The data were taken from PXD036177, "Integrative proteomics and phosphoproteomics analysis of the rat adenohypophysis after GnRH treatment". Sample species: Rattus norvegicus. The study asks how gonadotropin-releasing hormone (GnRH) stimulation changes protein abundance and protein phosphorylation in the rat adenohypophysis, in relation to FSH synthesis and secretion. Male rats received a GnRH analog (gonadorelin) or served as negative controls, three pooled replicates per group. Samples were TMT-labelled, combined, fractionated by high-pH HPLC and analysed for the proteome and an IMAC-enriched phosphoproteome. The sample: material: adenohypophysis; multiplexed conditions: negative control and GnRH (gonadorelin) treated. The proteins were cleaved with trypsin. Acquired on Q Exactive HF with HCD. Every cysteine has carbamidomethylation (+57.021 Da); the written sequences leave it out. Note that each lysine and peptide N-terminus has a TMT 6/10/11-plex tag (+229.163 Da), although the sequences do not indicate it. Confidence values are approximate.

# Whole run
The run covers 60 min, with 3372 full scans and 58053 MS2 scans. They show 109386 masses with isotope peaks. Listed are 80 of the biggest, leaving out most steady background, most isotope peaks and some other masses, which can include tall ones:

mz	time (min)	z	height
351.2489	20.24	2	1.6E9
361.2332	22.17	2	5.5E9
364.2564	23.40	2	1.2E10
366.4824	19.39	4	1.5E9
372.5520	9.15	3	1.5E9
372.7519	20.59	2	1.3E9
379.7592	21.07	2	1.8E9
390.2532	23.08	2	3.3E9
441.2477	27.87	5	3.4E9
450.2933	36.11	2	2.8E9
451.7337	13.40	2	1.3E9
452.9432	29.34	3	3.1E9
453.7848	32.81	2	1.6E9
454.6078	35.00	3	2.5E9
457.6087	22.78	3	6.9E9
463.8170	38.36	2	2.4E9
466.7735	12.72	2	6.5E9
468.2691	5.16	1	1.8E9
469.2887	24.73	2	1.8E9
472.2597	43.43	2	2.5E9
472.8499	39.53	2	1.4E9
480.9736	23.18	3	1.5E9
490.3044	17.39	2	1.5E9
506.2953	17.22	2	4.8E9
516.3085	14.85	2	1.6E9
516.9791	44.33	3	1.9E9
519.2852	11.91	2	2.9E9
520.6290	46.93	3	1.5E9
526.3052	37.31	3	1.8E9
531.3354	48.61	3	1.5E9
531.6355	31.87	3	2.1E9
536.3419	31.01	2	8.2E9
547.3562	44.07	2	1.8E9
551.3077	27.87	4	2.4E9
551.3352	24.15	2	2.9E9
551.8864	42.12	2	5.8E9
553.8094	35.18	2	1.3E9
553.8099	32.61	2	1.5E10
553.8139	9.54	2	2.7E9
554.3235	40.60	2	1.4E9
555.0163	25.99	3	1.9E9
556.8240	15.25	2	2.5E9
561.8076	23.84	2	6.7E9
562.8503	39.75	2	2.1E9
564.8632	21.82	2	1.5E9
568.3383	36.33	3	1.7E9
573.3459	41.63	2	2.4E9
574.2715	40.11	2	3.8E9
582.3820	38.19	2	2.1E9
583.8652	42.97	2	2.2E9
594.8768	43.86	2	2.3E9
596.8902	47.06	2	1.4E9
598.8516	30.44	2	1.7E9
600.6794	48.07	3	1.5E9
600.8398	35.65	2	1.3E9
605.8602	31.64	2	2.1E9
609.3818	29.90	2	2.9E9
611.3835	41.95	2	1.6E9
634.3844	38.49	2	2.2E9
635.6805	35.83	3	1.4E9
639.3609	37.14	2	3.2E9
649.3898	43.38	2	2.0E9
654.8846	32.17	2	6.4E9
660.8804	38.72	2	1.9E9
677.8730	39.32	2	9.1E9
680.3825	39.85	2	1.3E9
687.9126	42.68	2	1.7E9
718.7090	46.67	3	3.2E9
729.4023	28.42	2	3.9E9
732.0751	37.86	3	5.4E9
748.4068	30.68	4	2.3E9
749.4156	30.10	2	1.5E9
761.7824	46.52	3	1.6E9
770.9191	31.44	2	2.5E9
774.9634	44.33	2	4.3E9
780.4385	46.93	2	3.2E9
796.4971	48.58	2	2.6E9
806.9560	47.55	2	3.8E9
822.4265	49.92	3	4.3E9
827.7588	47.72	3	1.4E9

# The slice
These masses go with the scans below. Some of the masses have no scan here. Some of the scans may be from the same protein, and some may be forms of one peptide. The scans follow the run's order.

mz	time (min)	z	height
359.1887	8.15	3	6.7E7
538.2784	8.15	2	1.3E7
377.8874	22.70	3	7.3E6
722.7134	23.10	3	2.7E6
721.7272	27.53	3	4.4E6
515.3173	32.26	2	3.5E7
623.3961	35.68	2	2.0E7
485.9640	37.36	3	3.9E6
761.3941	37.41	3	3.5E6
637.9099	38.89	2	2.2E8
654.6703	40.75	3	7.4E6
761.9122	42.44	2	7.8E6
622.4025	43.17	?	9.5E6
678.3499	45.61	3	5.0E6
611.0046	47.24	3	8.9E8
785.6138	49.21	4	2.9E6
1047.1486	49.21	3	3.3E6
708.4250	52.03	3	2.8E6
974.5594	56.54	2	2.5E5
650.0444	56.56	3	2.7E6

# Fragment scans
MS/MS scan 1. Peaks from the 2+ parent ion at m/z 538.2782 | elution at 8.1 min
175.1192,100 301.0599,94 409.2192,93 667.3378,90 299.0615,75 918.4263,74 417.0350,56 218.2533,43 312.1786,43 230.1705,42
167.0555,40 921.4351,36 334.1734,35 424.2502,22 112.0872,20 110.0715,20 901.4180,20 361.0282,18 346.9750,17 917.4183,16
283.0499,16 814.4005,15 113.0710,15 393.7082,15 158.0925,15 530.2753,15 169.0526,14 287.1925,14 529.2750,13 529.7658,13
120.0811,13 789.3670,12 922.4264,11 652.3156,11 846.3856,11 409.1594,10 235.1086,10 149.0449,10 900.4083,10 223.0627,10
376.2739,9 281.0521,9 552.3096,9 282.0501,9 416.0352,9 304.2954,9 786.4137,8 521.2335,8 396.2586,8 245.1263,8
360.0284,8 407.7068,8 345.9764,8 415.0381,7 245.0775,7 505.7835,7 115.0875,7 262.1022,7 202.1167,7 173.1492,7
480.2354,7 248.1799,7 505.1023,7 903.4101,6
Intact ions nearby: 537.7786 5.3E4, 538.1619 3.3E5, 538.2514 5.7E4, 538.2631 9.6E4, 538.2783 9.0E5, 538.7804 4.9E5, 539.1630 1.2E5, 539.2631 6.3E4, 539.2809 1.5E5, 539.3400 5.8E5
Assignments: y1 175.1192 | y3 409.2192 | y6 789.3670 | b1 287.1925 | b2 424.2502 | b3 552.3096 | b4 667.3378 | b4^2 334.1734 | b5 814.4005 | b5^2 407.7068 | y1-NH3 158.0925 | y2-NH3 245.1263 | a2 396.2586 | a5 786.4137 | prec-H2O^2 529.2750 | prec-NH3^2 529.7658 | H immonium 110.0715 | R-NH3 immonium 112.0872 | F immonium 120.0811 | cleaved tag 230.1705
Sequence: GHQDFSR
Match probability: 95%
Competing matches: none
Source protein: Cytoskeleton-associated protein 4 (Ckap4, D3ZH41)

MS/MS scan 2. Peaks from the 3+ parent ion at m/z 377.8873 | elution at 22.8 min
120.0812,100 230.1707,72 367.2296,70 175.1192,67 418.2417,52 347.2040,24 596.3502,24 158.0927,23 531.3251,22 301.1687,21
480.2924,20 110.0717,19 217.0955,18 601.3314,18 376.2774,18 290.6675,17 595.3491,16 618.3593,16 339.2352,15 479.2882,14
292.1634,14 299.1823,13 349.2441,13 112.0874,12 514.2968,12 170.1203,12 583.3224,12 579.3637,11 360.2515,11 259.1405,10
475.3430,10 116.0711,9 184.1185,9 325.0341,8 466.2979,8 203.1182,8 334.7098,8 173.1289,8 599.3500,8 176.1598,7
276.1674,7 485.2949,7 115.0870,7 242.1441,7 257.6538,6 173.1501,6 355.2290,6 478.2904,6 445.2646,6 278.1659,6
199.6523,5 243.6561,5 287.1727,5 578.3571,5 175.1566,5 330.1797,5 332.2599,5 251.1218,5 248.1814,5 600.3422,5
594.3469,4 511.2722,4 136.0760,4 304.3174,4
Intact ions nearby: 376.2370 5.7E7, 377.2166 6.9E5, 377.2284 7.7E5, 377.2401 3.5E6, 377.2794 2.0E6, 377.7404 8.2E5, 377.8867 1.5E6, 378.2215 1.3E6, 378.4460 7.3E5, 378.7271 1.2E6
Assignments: y1 175.1192 | y2 276.1674 | y3 347.2040 | y4 418.2417 | y5 531.3251 | y6 618.3593 | b1 367.2296 | b1^2 184.1185 | b2 514.2968 | b2^2 257.6538 | b3 601.3314 | b3^2 301.1687 | y1-NH3 158.0927 | y2-NH3 259.1405 | y3-NH3 330.1797 | y6-H2O 600.3422 | b3-H2O 583.3224 | b3-H2O^2 292.1634 | a1 339.2352 | H immonium 110.0717 | R-NH3 immonium 112.0874 | F immonium 120.0812 | cleaved tag 230.1707
Sequence: HFSLAATR
Match probability: 99%
Competing matches: none
Source protein: Tropomodulin 3 (Tmod3, F7F0R0)

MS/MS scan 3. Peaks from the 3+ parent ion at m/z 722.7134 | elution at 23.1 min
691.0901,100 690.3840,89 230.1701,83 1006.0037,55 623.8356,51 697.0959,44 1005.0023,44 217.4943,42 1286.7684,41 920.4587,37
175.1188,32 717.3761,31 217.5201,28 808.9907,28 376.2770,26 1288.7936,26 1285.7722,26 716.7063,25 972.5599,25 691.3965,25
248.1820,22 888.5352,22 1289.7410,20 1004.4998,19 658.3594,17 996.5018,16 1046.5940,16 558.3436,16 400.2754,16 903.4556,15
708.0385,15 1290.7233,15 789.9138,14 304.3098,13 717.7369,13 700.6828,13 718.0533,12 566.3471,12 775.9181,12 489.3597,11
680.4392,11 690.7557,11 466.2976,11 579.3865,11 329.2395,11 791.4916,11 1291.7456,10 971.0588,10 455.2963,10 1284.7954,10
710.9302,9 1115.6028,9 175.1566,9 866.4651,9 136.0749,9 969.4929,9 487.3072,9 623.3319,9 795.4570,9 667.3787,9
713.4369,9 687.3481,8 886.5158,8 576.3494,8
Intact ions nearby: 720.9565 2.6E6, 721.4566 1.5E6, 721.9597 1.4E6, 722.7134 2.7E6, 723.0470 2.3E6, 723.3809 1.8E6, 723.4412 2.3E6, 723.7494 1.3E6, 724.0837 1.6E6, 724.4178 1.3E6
Assignments: y1 175.1188 | y9 920.4587 | y13^2 789.9138 | b7^2 623.8356 | b13^2 903.4556 | b15^2 996.5018 | prec-H2O^3 716.7063 | cleaved tag 230.1701
Sequence: TQEEGKDWSGTAGVSR
Match probability: 90%
Competing matches: none
Source protein: Proline-rich coiled-coil 2B (Prrc2b, D3ZZ51)

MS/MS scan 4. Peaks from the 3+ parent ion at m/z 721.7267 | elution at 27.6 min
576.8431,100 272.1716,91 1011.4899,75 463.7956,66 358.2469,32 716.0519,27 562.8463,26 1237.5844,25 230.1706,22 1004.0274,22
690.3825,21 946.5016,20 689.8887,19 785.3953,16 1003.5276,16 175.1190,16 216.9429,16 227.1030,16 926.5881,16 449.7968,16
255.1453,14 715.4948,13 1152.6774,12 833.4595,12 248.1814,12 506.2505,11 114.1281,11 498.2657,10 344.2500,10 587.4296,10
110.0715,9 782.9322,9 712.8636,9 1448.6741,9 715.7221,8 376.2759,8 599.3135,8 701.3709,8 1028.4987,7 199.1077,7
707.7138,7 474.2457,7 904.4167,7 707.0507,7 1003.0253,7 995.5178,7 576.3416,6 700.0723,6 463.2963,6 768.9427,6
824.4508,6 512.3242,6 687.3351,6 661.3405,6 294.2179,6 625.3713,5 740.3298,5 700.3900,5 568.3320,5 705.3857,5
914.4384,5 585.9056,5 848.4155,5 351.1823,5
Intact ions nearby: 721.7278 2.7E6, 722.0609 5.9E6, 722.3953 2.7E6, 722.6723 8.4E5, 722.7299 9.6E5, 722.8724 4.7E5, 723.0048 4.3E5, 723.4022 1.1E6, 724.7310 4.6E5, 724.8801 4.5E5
Assignments: y1 175.1190 | y2 272.1716 | y4 498.2657 | y5 599.3135 | y6 785.3953 | y7 914.4384 | y8 1011.4899 | y8^2 506.2505 | y10 1237.5844 | y12 1448.6741 | b1 587.4296 | b1^2 294.2179 | b2 715.4948 | b2^2 358.2469 | b4 926.5881 | b4^2 463.7956 | b5^2 512.3242 | b6 1152.6774 | b6^2 576.8431 | b7^2 625.3713 | b8^2 689.8887 | b9^2 782.9322 | b10^2 833.4595 | b12^2 946.5016 | y2-NH3 255.1453 | b6-NH3^2 568.3320 | b10-H2O^2 824.4508 | prec-H2O^3 715.7221 | prec-NH3^3 716.0519 | internal TP 199.1077 | internal PE 227.1030 | internal PEPEWT 740.3298 | cleaved tag 230.1706
Sequence: KQPNPEPEWTPEPR
Match probability: 99%
Competing matches: none
Source protein: Proline-rich coiled-coil 2B (Prrc2b, D3ZZ51)

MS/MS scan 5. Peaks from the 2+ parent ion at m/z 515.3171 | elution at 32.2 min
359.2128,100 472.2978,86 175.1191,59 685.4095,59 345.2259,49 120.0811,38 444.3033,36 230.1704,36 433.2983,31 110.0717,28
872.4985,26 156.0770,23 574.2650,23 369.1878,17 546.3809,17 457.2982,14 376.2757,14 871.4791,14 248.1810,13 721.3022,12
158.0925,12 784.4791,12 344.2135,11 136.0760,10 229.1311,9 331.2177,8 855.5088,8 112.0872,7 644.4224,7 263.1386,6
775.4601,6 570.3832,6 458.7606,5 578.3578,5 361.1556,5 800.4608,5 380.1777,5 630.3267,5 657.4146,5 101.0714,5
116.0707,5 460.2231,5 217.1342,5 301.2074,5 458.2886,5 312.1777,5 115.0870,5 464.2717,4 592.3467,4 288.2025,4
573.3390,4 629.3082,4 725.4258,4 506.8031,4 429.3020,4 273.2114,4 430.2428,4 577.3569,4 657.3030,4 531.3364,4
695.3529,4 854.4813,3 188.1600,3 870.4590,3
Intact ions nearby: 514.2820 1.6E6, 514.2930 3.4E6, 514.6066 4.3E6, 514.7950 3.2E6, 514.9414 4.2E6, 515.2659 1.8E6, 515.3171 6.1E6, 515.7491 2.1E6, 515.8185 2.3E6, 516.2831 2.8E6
Assignments: y1 175.1191 | y3 345.2259 | y5 573.3390 | b1 344.2135 | b2 457.2982 | b3 570.3832 | b4 685.4095 | b5 784.4791 | b6 855.5088 | y1-NH3 158.0925 | y2-NH3 229.1311 | a2 429.3020 | a4 657.4146 | prec-NH3^2 506.8031 | R-NH3 immonium 112.0872 | cleaved tag 230.1704
Sequence: NILDVAR
Match probability: 45%
Competing matches: NLLDVAR [45%]
Source protein: Porphobilinogen deaminase (Hmbs, P19356)

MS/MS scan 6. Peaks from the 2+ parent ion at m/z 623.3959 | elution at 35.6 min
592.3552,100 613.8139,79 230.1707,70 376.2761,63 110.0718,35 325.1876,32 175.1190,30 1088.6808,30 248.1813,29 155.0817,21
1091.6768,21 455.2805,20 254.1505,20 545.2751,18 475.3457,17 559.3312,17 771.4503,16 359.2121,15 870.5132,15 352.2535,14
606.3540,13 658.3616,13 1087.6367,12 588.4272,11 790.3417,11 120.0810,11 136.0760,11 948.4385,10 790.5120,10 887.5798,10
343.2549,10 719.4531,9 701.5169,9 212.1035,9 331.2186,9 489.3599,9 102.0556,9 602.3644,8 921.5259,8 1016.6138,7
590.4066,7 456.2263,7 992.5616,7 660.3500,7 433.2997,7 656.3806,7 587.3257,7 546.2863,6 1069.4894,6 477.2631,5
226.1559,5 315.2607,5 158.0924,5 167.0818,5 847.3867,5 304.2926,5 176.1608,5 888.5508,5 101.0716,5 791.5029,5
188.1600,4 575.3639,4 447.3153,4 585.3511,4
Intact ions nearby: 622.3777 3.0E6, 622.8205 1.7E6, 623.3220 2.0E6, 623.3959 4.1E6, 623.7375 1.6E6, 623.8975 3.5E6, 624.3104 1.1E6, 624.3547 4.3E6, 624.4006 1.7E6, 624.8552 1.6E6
Assignments: y1 376.2761 | y2 475.3457 | y3 588.4272 | y4 701.5169 | y6 887.5798 | b1 359.2121 | b3 545.2751 | b4 658.3616 | b5 771.4503 | b6 870.5132 | a1 331.2186 | E immonium 102.0556 | cleaved tag 230.1707
Sequence: EGELLVK
Match probability: 90%
Competing matches: none
Source protein: Acyl-CoA synthetase family member 3 (Acsf3, D3ZUX7)

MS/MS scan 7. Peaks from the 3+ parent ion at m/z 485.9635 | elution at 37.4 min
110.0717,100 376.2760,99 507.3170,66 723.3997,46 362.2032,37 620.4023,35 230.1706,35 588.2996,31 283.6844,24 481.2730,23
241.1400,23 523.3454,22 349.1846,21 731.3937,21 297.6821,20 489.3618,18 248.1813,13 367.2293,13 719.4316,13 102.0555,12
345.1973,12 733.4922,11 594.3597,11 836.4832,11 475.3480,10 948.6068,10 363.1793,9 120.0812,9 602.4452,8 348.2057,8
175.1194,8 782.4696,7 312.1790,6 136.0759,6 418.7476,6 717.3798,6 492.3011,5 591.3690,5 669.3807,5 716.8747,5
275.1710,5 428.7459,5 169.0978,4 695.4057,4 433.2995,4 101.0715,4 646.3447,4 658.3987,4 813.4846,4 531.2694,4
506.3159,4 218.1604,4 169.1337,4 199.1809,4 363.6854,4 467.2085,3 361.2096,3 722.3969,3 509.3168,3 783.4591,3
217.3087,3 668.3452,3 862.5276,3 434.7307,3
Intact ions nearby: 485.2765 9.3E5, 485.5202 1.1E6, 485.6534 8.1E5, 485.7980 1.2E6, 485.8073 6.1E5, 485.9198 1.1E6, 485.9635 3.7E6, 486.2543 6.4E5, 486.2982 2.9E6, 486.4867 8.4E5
Assignments: y1 376.2760 | y2 507.3170 | y3 620.4023 | y4 733.4922 | y5 862.5276 | b1 367.2293 | b2 481.2730 | b2^2 241.1400 | b3 594.3597 | b3^2 297.6821 | b4 723.3997 | b4^2 362.2032 | b5 836.4832 | b5^2 418.7476 | a4 695.4057 | E immonium 102.0555 | H immonium 110.0717 | cleaved tag 230.1706
Sequence: HNLEILMK
Match probability: 99%
Competing matches: none
Source protein: Rano class II histocompatibility antigen, B alpha chain (RT1-Ba, P20037)

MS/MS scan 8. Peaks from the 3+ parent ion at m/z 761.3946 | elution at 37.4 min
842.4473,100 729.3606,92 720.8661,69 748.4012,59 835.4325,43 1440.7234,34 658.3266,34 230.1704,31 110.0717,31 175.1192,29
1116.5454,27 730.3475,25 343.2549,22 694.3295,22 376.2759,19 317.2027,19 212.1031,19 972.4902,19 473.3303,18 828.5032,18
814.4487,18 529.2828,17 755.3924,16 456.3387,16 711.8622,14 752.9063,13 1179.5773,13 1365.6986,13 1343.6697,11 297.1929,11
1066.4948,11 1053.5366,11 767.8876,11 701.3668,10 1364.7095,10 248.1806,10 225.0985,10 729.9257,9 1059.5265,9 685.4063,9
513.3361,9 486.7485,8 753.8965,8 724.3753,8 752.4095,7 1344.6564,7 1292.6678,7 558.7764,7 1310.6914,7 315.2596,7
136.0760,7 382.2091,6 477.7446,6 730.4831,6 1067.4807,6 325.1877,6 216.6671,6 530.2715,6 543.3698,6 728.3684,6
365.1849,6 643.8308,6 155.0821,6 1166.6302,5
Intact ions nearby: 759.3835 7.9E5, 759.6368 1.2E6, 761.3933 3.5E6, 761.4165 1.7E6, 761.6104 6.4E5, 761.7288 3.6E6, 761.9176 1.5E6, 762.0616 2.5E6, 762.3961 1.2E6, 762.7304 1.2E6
Assignments: y1 175.1192 | y6 748.4012 | y7 835.4325 | y8 972.4902 | y8^2 486.7485 | y9 1059.5265 | y9^2 530.2715 | y10 1116.5454 | y10^2 558.7764 | y12^2 643.8308 | y13 1343.6697 | y14 1440.7234 | y14^2 720.8661 | b1 317.2027 | b3 529.2828 | b4 658.3266 | b5 729.3606 | b6 842.4473 | b9 1053.5366 | b10 1166.6302 | b12 1310.6914 | b13^2 724.3753 | b14^2 767.8876 | y8-H2O^2 477.7446 | y14-H2O^2 711.8622 | b12-H2O 1292.6678 | a5 701.3668 | a6 814.4487 | prec-H2O^3 755.3924 | internal PG 155.0821 | internal PGG 212.1031 | internal SH 225.0985 | internal LPGG 325.1877 | internal PGGLG 382.2091 | H immonium 110.0717 | Y immonium 136.0760 | cleaved tag 230.1704
Sequence: SPDEALPGGLGSHSPYALER
Match probability: 99%
Competing matches: none
Source protein: Proline-rich coiled-coil 2B (Prrc2b, D3ZZ51)

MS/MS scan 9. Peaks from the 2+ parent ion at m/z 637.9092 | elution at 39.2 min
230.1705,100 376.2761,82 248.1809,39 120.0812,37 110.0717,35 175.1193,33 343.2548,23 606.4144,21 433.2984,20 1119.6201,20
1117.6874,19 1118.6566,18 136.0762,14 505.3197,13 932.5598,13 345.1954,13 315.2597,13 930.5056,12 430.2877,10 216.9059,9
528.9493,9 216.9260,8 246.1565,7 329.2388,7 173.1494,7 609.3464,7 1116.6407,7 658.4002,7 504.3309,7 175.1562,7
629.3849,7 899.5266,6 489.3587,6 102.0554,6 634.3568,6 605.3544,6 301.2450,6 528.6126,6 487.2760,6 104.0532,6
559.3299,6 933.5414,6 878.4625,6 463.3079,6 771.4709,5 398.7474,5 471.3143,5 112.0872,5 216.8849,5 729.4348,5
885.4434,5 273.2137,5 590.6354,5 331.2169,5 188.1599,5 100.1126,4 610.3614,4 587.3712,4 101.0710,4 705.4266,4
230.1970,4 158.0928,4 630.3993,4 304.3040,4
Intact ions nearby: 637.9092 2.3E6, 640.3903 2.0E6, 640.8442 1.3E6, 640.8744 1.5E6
Assignments: y1 376.2761 | y2 504.3309 | y6 932.5598 | b1 343.2548 | b2 430.2877 | b3 559.3299 | b4 658.4002 | b5 771.4709 | b6 899.5266 | a1 315.2597 | a4 630.3993 | prec-NH3^2 629.3849 | Q immonium 101.0710 | E immonium 102.0554 | cleaved tag 230.1705
Sequence: ISEVLQK
Match probability: 60%
Competing matches: none
Source protein: Cytoskeleton-associated protein 4 (Ckap4, D3ZH41), if the peptide is right

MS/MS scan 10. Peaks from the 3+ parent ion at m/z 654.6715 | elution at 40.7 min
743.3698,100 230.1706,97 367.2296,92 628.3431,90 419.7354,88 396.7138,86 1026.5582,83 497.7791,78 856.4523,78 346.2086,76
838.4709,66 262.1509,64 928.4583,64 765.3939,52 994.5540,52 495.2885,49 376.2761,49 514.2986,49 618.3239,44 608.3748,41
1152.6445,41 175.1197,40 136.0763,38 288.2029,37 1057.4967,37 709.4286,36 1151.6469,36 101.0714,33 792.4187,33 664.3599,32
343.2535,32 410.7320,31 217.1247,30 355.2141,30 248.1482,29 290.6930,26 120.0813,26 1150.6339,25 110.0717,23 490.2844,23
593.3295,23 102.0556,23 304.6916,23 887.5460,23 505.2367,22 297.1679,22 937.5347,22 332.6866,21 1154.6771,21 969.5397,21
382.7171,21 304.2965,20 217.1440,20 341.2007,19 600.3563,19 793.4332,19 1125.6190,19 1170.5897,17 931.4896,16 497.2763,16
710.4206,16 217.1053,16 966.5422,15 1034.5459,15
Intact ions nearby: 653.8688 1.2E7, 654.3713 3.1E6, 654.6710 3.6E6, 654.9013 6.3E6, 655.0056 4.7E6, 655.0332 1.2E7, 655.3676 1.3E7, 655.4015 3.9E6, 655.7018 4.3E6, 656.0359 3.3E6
Assignments: y1 175.1197 | y2 262.1509 | y4 505.2367 | y5 618.3239 | y6 765.3939 | y7 928.4583 | y8 1057.4967 | y9 1170.5897 | b1 367.2296 | b3 593.3295 | b3^2 297.1679 | b4 664.3599 | b4^2 332.6866 | b5 792.4187 | b5^2 396.7138 | b7 1034.5459 | Q immonium 101.0714 | E immonium 102.0556 | H immonium 110.0717 | F immonium 120.0813 | Y immonium 136.0763 | cleaved tag 230.1706
Sequence: HPEAQLEYFIQDSR
Match probability: 99%
Competing matches: none
Source protein: Acyl-CoA synthetase family member 3 (Acsf3, D3ZUX7)
Probable second peptide in the scan: HQLTEVGLLDNPELR/3 at m/z 655.03, with y2 288.2029 | b2 495.2885 | y4 514.2986 | b3 608.3748 | y5 628.3431 | y6 743.3698 | y7 856.4523 | b6 937.5347 | y8 969.5397 | b7 994.5540 | y9 1026.5582

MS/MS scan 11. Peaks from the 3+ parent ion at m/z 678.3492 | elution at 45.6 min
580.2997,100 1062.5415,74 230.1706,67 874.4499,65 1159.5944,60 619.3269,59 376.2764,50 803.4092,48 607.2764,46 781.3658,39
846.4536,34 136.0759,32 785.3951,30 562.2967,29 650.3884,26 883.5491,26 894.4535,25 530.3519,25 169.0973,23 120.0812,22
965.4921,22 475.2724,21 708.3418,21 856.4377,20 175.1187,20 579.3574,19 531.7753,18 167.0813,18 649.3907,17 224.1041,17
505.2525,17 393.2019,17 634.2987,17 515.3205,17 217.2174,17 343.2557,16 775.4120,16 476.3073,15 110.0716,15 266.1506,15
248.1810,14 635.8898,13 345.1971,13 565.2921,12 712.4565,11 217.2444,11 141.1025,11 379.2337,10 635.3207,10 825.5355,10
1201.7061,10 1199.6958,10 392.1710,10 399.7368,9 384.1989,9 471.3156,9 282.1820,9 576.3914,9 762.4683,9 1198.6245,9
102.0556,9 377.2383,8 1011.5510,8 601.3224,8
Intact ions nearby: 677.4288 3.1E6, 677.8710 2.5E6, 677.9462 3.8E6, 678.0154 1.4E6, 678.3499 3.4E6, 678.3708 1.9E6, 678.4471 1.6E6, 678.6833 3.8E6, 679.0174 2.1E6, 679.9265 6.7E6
Assignments: y1 175.1187 | y3 392.1710 | y4 505.2525 | y5 634.2987 | y6 781.3658 | y7 894.4535 | y8 965.4921 | y9 1062.5415 | y9^2 531.7753 | y10 1159.5944 | y10^2 580.2997 | b3 475.2724 | b4 562.2967 | b5 619.3269 | b7 803.4092 | b8 874.4499 | b5-H2O 601.3224 | b7-H2O 785.3951 | b8-H2O 856.4377 | a7 775.4120 | a8 846.4536 | internal AP-CO 141.1025 | internal AP 169.0973 | internal APP 266.1506 | internal PAL 282.1820 | internal PPAL 379.2337 | E immonium 102.0556 | F immonium 120.0812 | cleaved tag 230.1706
Sequence: SSASGPSAPPALFELCGR
Match probability: 99%
Competing matches: none
Source protein: Leucine-rich repeat-containing protein 41 (Lrrc41, Q5M9H1)

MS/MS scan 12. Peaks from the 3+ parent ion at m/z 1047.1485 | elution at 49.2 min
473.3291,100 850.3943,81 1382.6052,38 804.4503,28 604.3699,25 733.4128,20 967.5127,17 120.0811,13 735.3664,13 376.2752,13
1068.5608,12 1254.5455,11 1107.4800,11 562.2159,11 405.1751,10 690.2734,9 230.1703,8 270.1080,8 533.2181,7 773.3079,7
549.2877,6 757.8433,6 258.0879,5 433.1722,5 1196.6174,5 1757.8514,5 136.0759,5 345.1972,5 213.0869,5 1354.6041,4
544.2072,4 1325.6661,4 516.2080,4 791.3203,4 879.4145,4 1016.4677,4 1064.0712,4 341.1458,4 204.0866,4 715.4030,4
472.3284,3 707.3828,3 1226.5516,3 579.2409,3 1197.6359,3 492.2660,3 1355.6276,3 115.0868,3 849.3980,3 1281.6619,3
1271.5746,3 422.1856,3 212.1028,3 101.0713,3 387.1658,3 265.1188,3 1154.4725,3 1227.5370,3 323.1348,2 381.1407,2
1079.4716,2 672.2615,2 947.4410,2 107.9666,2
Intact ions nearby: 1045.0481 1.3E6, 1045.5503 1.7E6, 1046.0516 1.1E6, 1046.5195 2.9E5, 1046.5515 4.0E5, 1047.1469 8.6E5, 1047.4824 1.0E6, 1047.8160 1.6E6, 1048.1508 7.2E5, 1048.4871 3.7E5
Assignments: y1 376.2752 | y2 473.3291 | y3 604.3699 | y4 733.4128 | y5 804.4503 | y6 967.5127 | y7 1068.5608 | y8 1196.6174 | y9 1325.6661 | y13^2 879.4145 | b1 345.1972 | b2 492.2660 | b3 549.2877 | b4 735.3664 | b5 850.3943 | b6 947.4410 | b7 1107.4800 | b8 1254.5455 | b9 1382.6052 | y4-H2O 715.4030 | a8 1226.5516 | a9 1354.6041 | internal DP 213.0869 | internal TY 265.1188 | internal PDG 270.1080 | internal QPD 341.1458 | internal PDGY 433.1722 | internal PCFQ 533.2181 | internal PDGYE 562.2159 | internal PDGYEQ 690.2734 | Q immonium 101.0713 | F immonium 120.0811 | Y immonium 136.0759 | cleaved tag 230.1703
Sequence: DFGWDPCFQPDGYEQTYAEMPK
Match probability: 99%
Competing matches: none
Source protein: Inosine triphosphate pyrophosphatase (Itpa, D3ZW55)

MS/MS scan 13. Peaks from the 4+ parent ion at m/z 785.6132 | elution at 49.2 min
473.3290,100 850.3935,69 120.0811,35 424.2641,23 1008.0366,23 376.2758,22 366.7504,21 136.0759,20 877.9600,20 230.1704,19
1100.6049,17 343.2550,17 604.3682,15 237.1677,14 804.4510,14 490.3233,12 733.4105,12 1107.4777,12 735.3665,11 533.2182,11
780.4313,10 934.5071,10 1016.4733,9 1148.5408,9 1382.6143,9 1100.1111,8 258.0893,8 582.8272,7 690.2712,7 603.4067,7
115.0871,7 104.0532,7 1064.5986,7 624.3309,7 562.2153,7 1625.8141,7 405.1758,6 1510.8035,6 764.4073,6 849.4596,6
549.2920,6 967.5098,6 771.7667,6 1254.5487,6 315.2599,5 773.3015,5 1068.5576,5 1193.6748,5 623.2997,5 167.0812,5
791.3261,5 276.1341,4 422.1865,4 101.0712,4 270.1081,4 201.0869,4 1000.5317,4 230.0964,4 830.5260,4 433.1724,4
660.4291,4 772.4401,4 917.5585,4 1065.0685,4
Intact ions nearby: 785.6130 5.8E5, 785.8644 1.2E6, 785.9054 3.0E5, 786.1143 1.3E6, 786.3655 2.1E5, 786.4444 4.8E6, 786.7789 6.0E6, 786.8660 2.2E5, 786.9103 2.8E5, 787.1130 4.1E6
Same neutral mass as scan 12, at another charge and at about the same time. Recurring here: scan 12's b9, y1, y2, y3, y4, y5, y6 and y7.
Assignments: y1 376.2758 | y2 473.3290 | y2^2 237.1677 | y3 604.3682 | y4 733.4105 | y5 804.4510 | y6 967.5098 | y7 1068.5576 | b3 549.2920 | b4 735.3665 | b5 850.3935 | b7 1107.4777 | b8 1254.5487 | b9 1382.6143 | internal AE 201.0869 | internal PC-CO 230.0964 | internal PC 258.0893 | internal PDG 270.1081 | internal FQ 276.1341 | internal PDGY 433.1724 | internal PCFQ 533.2182 | internal PDGYE 562.2153 | internal PDGYEQ 690.2712 | Q immonium 101.0712 | M immonium 104.0532 | F immonium 120.0811 | Y immonium 136.0759 | cleaved tag 230.1704
Sequence: DFGWDPCFQPDGYEQTYAEMPK
Match probability: 99%
Competing matches: none
Source protein: Inosine triphosphate pyrophosphatase (Itpa, D3ZW55)

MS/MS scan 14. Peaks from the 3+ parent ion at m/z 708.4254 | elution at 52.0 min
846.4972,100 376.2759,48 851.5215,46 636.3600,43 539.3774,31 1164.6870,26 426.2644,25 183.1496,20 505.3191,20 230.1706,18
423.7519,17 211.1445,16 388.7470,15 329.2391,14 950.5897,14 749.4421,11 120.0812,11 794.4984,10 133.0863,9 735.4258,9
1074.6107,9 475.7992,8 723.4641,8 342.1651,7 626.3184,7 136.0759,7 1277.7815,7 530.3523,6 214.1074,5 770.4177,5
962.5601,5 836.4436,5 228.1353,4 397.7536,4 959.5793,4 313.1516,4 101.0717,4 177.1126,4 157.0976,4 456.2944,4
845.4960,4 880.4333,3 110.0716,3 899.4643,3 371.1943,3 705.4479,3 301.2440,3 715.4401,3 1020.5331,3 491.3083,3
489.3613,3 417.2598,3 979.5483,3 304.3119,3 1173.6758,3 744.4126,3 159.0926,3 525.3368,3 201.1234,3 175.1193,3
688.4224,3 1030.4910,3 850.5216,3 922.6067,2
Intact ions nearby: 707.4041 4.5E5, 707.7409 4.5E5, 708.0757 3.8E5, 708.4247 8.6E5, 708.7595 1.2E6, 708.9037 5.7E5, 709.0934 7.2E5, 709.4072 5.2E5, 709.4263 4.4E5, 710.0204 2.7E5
Assignments: y1 376.2759 | y2 505.3191 | y3 636.3600 | y4 749.4421 | y5 846.4972 | y5^2 423.7519 | y6 959.5793 | y7 1074.6107 | y8 1173.6758 | b1 329.2391 | b3 539.3774 | b5 723.4641 | b6 794.4984 | b7 851.5215 | b8 950.5897 | b10 1164.6870 | b5-H2O 705.4479 | a1 301.2440 | internal GV 157.0976 | internal PL-CO 183.1496 | internal PL 211.1445 | internal AGV 228.1353 | internal PSAG 313.1516 | internal GVVD 371.1943 | cleaved tag 230.1706
Sequence: VPLPSAGVVDIPIMEK
Match probability: 99%
Competing matches: none
Source protein: Pseudouridylate synthase RPUSD4, mitochondrial (Rpusd4, Q4QQT0)

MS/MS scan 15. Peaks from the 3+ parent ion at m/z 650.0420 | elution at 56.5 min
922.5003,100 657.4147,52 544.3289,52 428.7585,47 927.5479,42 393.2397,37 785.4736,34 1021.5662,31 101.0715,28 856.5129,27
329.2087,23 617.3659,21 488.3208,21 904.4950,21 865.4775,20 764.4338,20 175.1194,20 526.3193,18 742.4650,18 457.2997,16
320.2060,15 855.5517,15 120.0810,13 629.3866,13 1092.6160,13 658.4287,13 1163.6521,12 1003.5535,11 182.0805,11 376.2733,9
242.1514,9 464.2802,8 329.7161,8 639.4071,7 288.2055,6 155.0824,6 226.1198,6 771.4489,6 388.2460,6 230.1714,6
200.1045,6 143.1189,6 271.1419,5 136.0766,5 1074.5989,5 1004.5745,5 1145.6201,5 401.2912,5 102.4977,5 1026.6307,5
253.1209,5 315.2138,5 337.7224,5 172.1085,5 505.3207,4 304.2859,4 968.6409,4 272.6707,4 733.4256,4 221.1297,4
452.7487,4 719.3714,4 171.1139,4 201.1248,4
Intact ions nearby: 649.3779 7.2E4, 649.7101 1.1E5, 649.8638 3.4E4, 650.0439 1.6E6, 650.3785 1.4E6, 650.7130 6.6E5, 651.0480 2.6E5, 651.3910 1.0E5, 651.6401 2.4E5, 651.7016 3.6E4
Assignments: y1 175.1194 | y2 288.2055 | y3 401.2912 | y4 488.3208 | y5 617.3659 | y6 764.4338 | y7 865.4775 | y8 922.5003 | y9 1021.5662 | y10 1092.6160 | y11 1163.6521 | b2 457.2997 | b3 544.3289 | b4 657.4147 | b5 785.4736 | b6 856.5129 | b7 927.5479 | b8 1026.6307 | y8-H2O 904.4950 | y8-H2O^2 452.7487 | y9-H2O 1003.5535 | y10-H2O 1074.5989 | y11-H2O 1145.6201 | b3-H2O 526.3193 | b4-H2O 639.4071 | internal AV-CO 143.1189 | internal AV 171.1139 | internal QA-CO 172.1085 | internal QA 200.1045 | internal SL 201.1248 | internal LQ 242.1514 | internal QAA 271.1419 | Q immonium 101.0715 | F immonium 120.0810 | cleaved tag 230.1714
Sequence: VQSLQAAVGTFESILR
Match probability: 99%
Competing matches: none
Source protein: Cytoskeleton-associated protein 4 (Ckap4, D3ZH41)

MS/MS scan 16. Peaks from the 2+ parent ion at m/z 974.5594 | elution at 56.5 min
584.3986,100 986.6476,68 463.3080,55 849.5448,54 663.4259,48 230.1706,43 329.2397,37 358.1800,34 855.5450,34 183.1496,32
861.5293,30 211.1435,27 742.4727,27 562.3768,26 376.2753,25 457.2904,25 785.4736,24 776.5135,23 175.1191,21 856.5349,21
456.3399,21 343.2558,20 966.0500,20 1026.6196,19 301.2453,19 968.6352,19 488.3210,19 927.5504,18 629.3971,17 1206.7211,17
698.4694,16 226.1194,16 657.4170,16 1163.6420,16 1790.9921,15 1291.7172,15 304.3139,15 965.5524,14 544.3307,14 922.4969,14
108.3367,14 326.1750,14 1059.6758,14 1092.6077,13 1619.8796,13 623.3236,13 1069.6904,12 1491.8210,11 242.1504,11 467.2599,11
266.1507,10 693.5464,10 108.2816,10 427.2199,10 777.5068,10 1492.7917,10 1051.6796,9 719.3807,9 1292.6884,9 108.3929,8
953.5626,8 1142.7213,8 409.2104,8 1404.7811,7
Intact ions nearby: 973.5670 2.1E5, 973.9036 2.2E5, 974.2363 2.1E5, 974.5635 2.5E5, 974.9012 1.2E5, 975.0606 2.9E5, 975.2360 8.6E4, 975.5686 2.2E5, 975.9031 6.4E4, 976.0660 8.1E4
Same neutral mass as scan 15, at another charge and at about the same time. Recurring here: that scan's b5, b7, b8, y1, y4, y8, y10 and y11.
Assignments: y1 175.1191 | y4 488.3210 | y8 922.4969 | y10 1092.6077 | y11 1163.6420 | y12 1291.7172 | y13 1404.7811 | y14 1491.8210 | y15 1619.8796 | b1 329.2397 | b3 544.3307 | b4 657.4170 | b5 785.4736 | b7 927.5504 | b8 1026.6196 | a1 301.2453 | prec-H2O^2 965.5524 | prec-NH3^2 966.0500 | internal AAV 242.1504 | cleaved tag 230.1706
Sequence: VQSLQAAVGTFESILR
Match probability: 99%
Competing matches: none
Source protein: Cytoskeleton-associated protein 4 (Ckap4, D3ZH41)
Probable second peptide in the scan: LLQPPAPIM(ox)PLDTNWPLLTVSK/3 at m/z 973.57, with y1 376.2753 | b2 456.3399 | y2 463.3080 | y3 562.3768 | b3 584.3986 | y4 663.4259 | y5 776.5135 | b6 849.5448 | y7 986.6476 | b8 1059.6758 | b9 1206.7211

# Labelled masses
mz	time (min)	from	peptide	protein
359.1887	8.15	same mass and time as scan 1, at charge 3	GHQDFSR	Ckap4
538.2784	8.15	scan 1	GHQDFSR	Ckap4
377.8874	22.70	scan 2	HFSLAATR	Tmod3
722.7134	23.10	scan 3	TQEEGKDWSGTAGVSR	Prrc2b
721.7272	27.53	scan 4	KQPNPEPEWTPEPR	Prrc2b
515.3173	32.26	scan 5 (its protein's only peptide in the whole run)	NILDVAR (I or L uncertain)	Hmbs (rests on one peptide)
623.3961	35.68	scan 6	EGELLVK	Acsf3
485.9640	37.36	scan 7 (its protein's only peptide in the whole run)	HNLEILMK	RT1-Ba (rests on one peptide)
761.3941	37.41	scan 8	SPDEALPGGLGSHSPYALER	Prrc2b
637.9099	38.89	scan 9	ISEVLQK (uncertain)	Ckap4, if the peptide is right
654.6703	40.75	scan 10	HPEAQLEYFIQDSR	Acsf3
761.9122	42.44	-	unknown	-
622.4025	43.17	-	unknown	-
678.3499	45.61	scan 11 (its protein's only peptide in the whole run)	SSASGPSAPPALFELCGR	Lrrc41 (rests on one peptide)
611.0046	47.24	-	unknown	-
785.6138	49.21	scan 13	DFGWDPCFQPDGYEQTYAEMPK	Itpa
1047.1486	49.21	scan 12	DFGWDPCFQPDGYEQTYAEMPK	Itpa
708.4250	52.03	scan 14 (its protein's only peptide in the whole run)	VPLPSAGVVDIPIMEK	Rpusd4 (rests on one peptide)
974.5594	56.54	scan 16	VQSLQAAVGTFESILR	Ckap4
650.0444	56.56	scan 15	VQSLQAAVGTFESILR	Ckap4

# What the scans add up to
- Scans 1, 15 and 16: 2 peptides of Cytoskeleton-associated protein 4 (Ckap4, D3ZH41). These scans cover residues 119-125 and 141-156 of its 575 residues. Scan 9 may belong here too.
- Scans 3, 4 and 8: 3 peptides of Proline-rich coiled-coil 2B (Prrc2b, D3ZZ51). These scans cover residues 427-442, 935-948 and 1490-1509 of its 2240 residues.
- Scans 6 and 10: 2 peptides of Acyl-CoA synthetase family member 3 (Acsf3, D3ZUX7). These scans cover residues 212-225 and 503-509 of its 666 residues.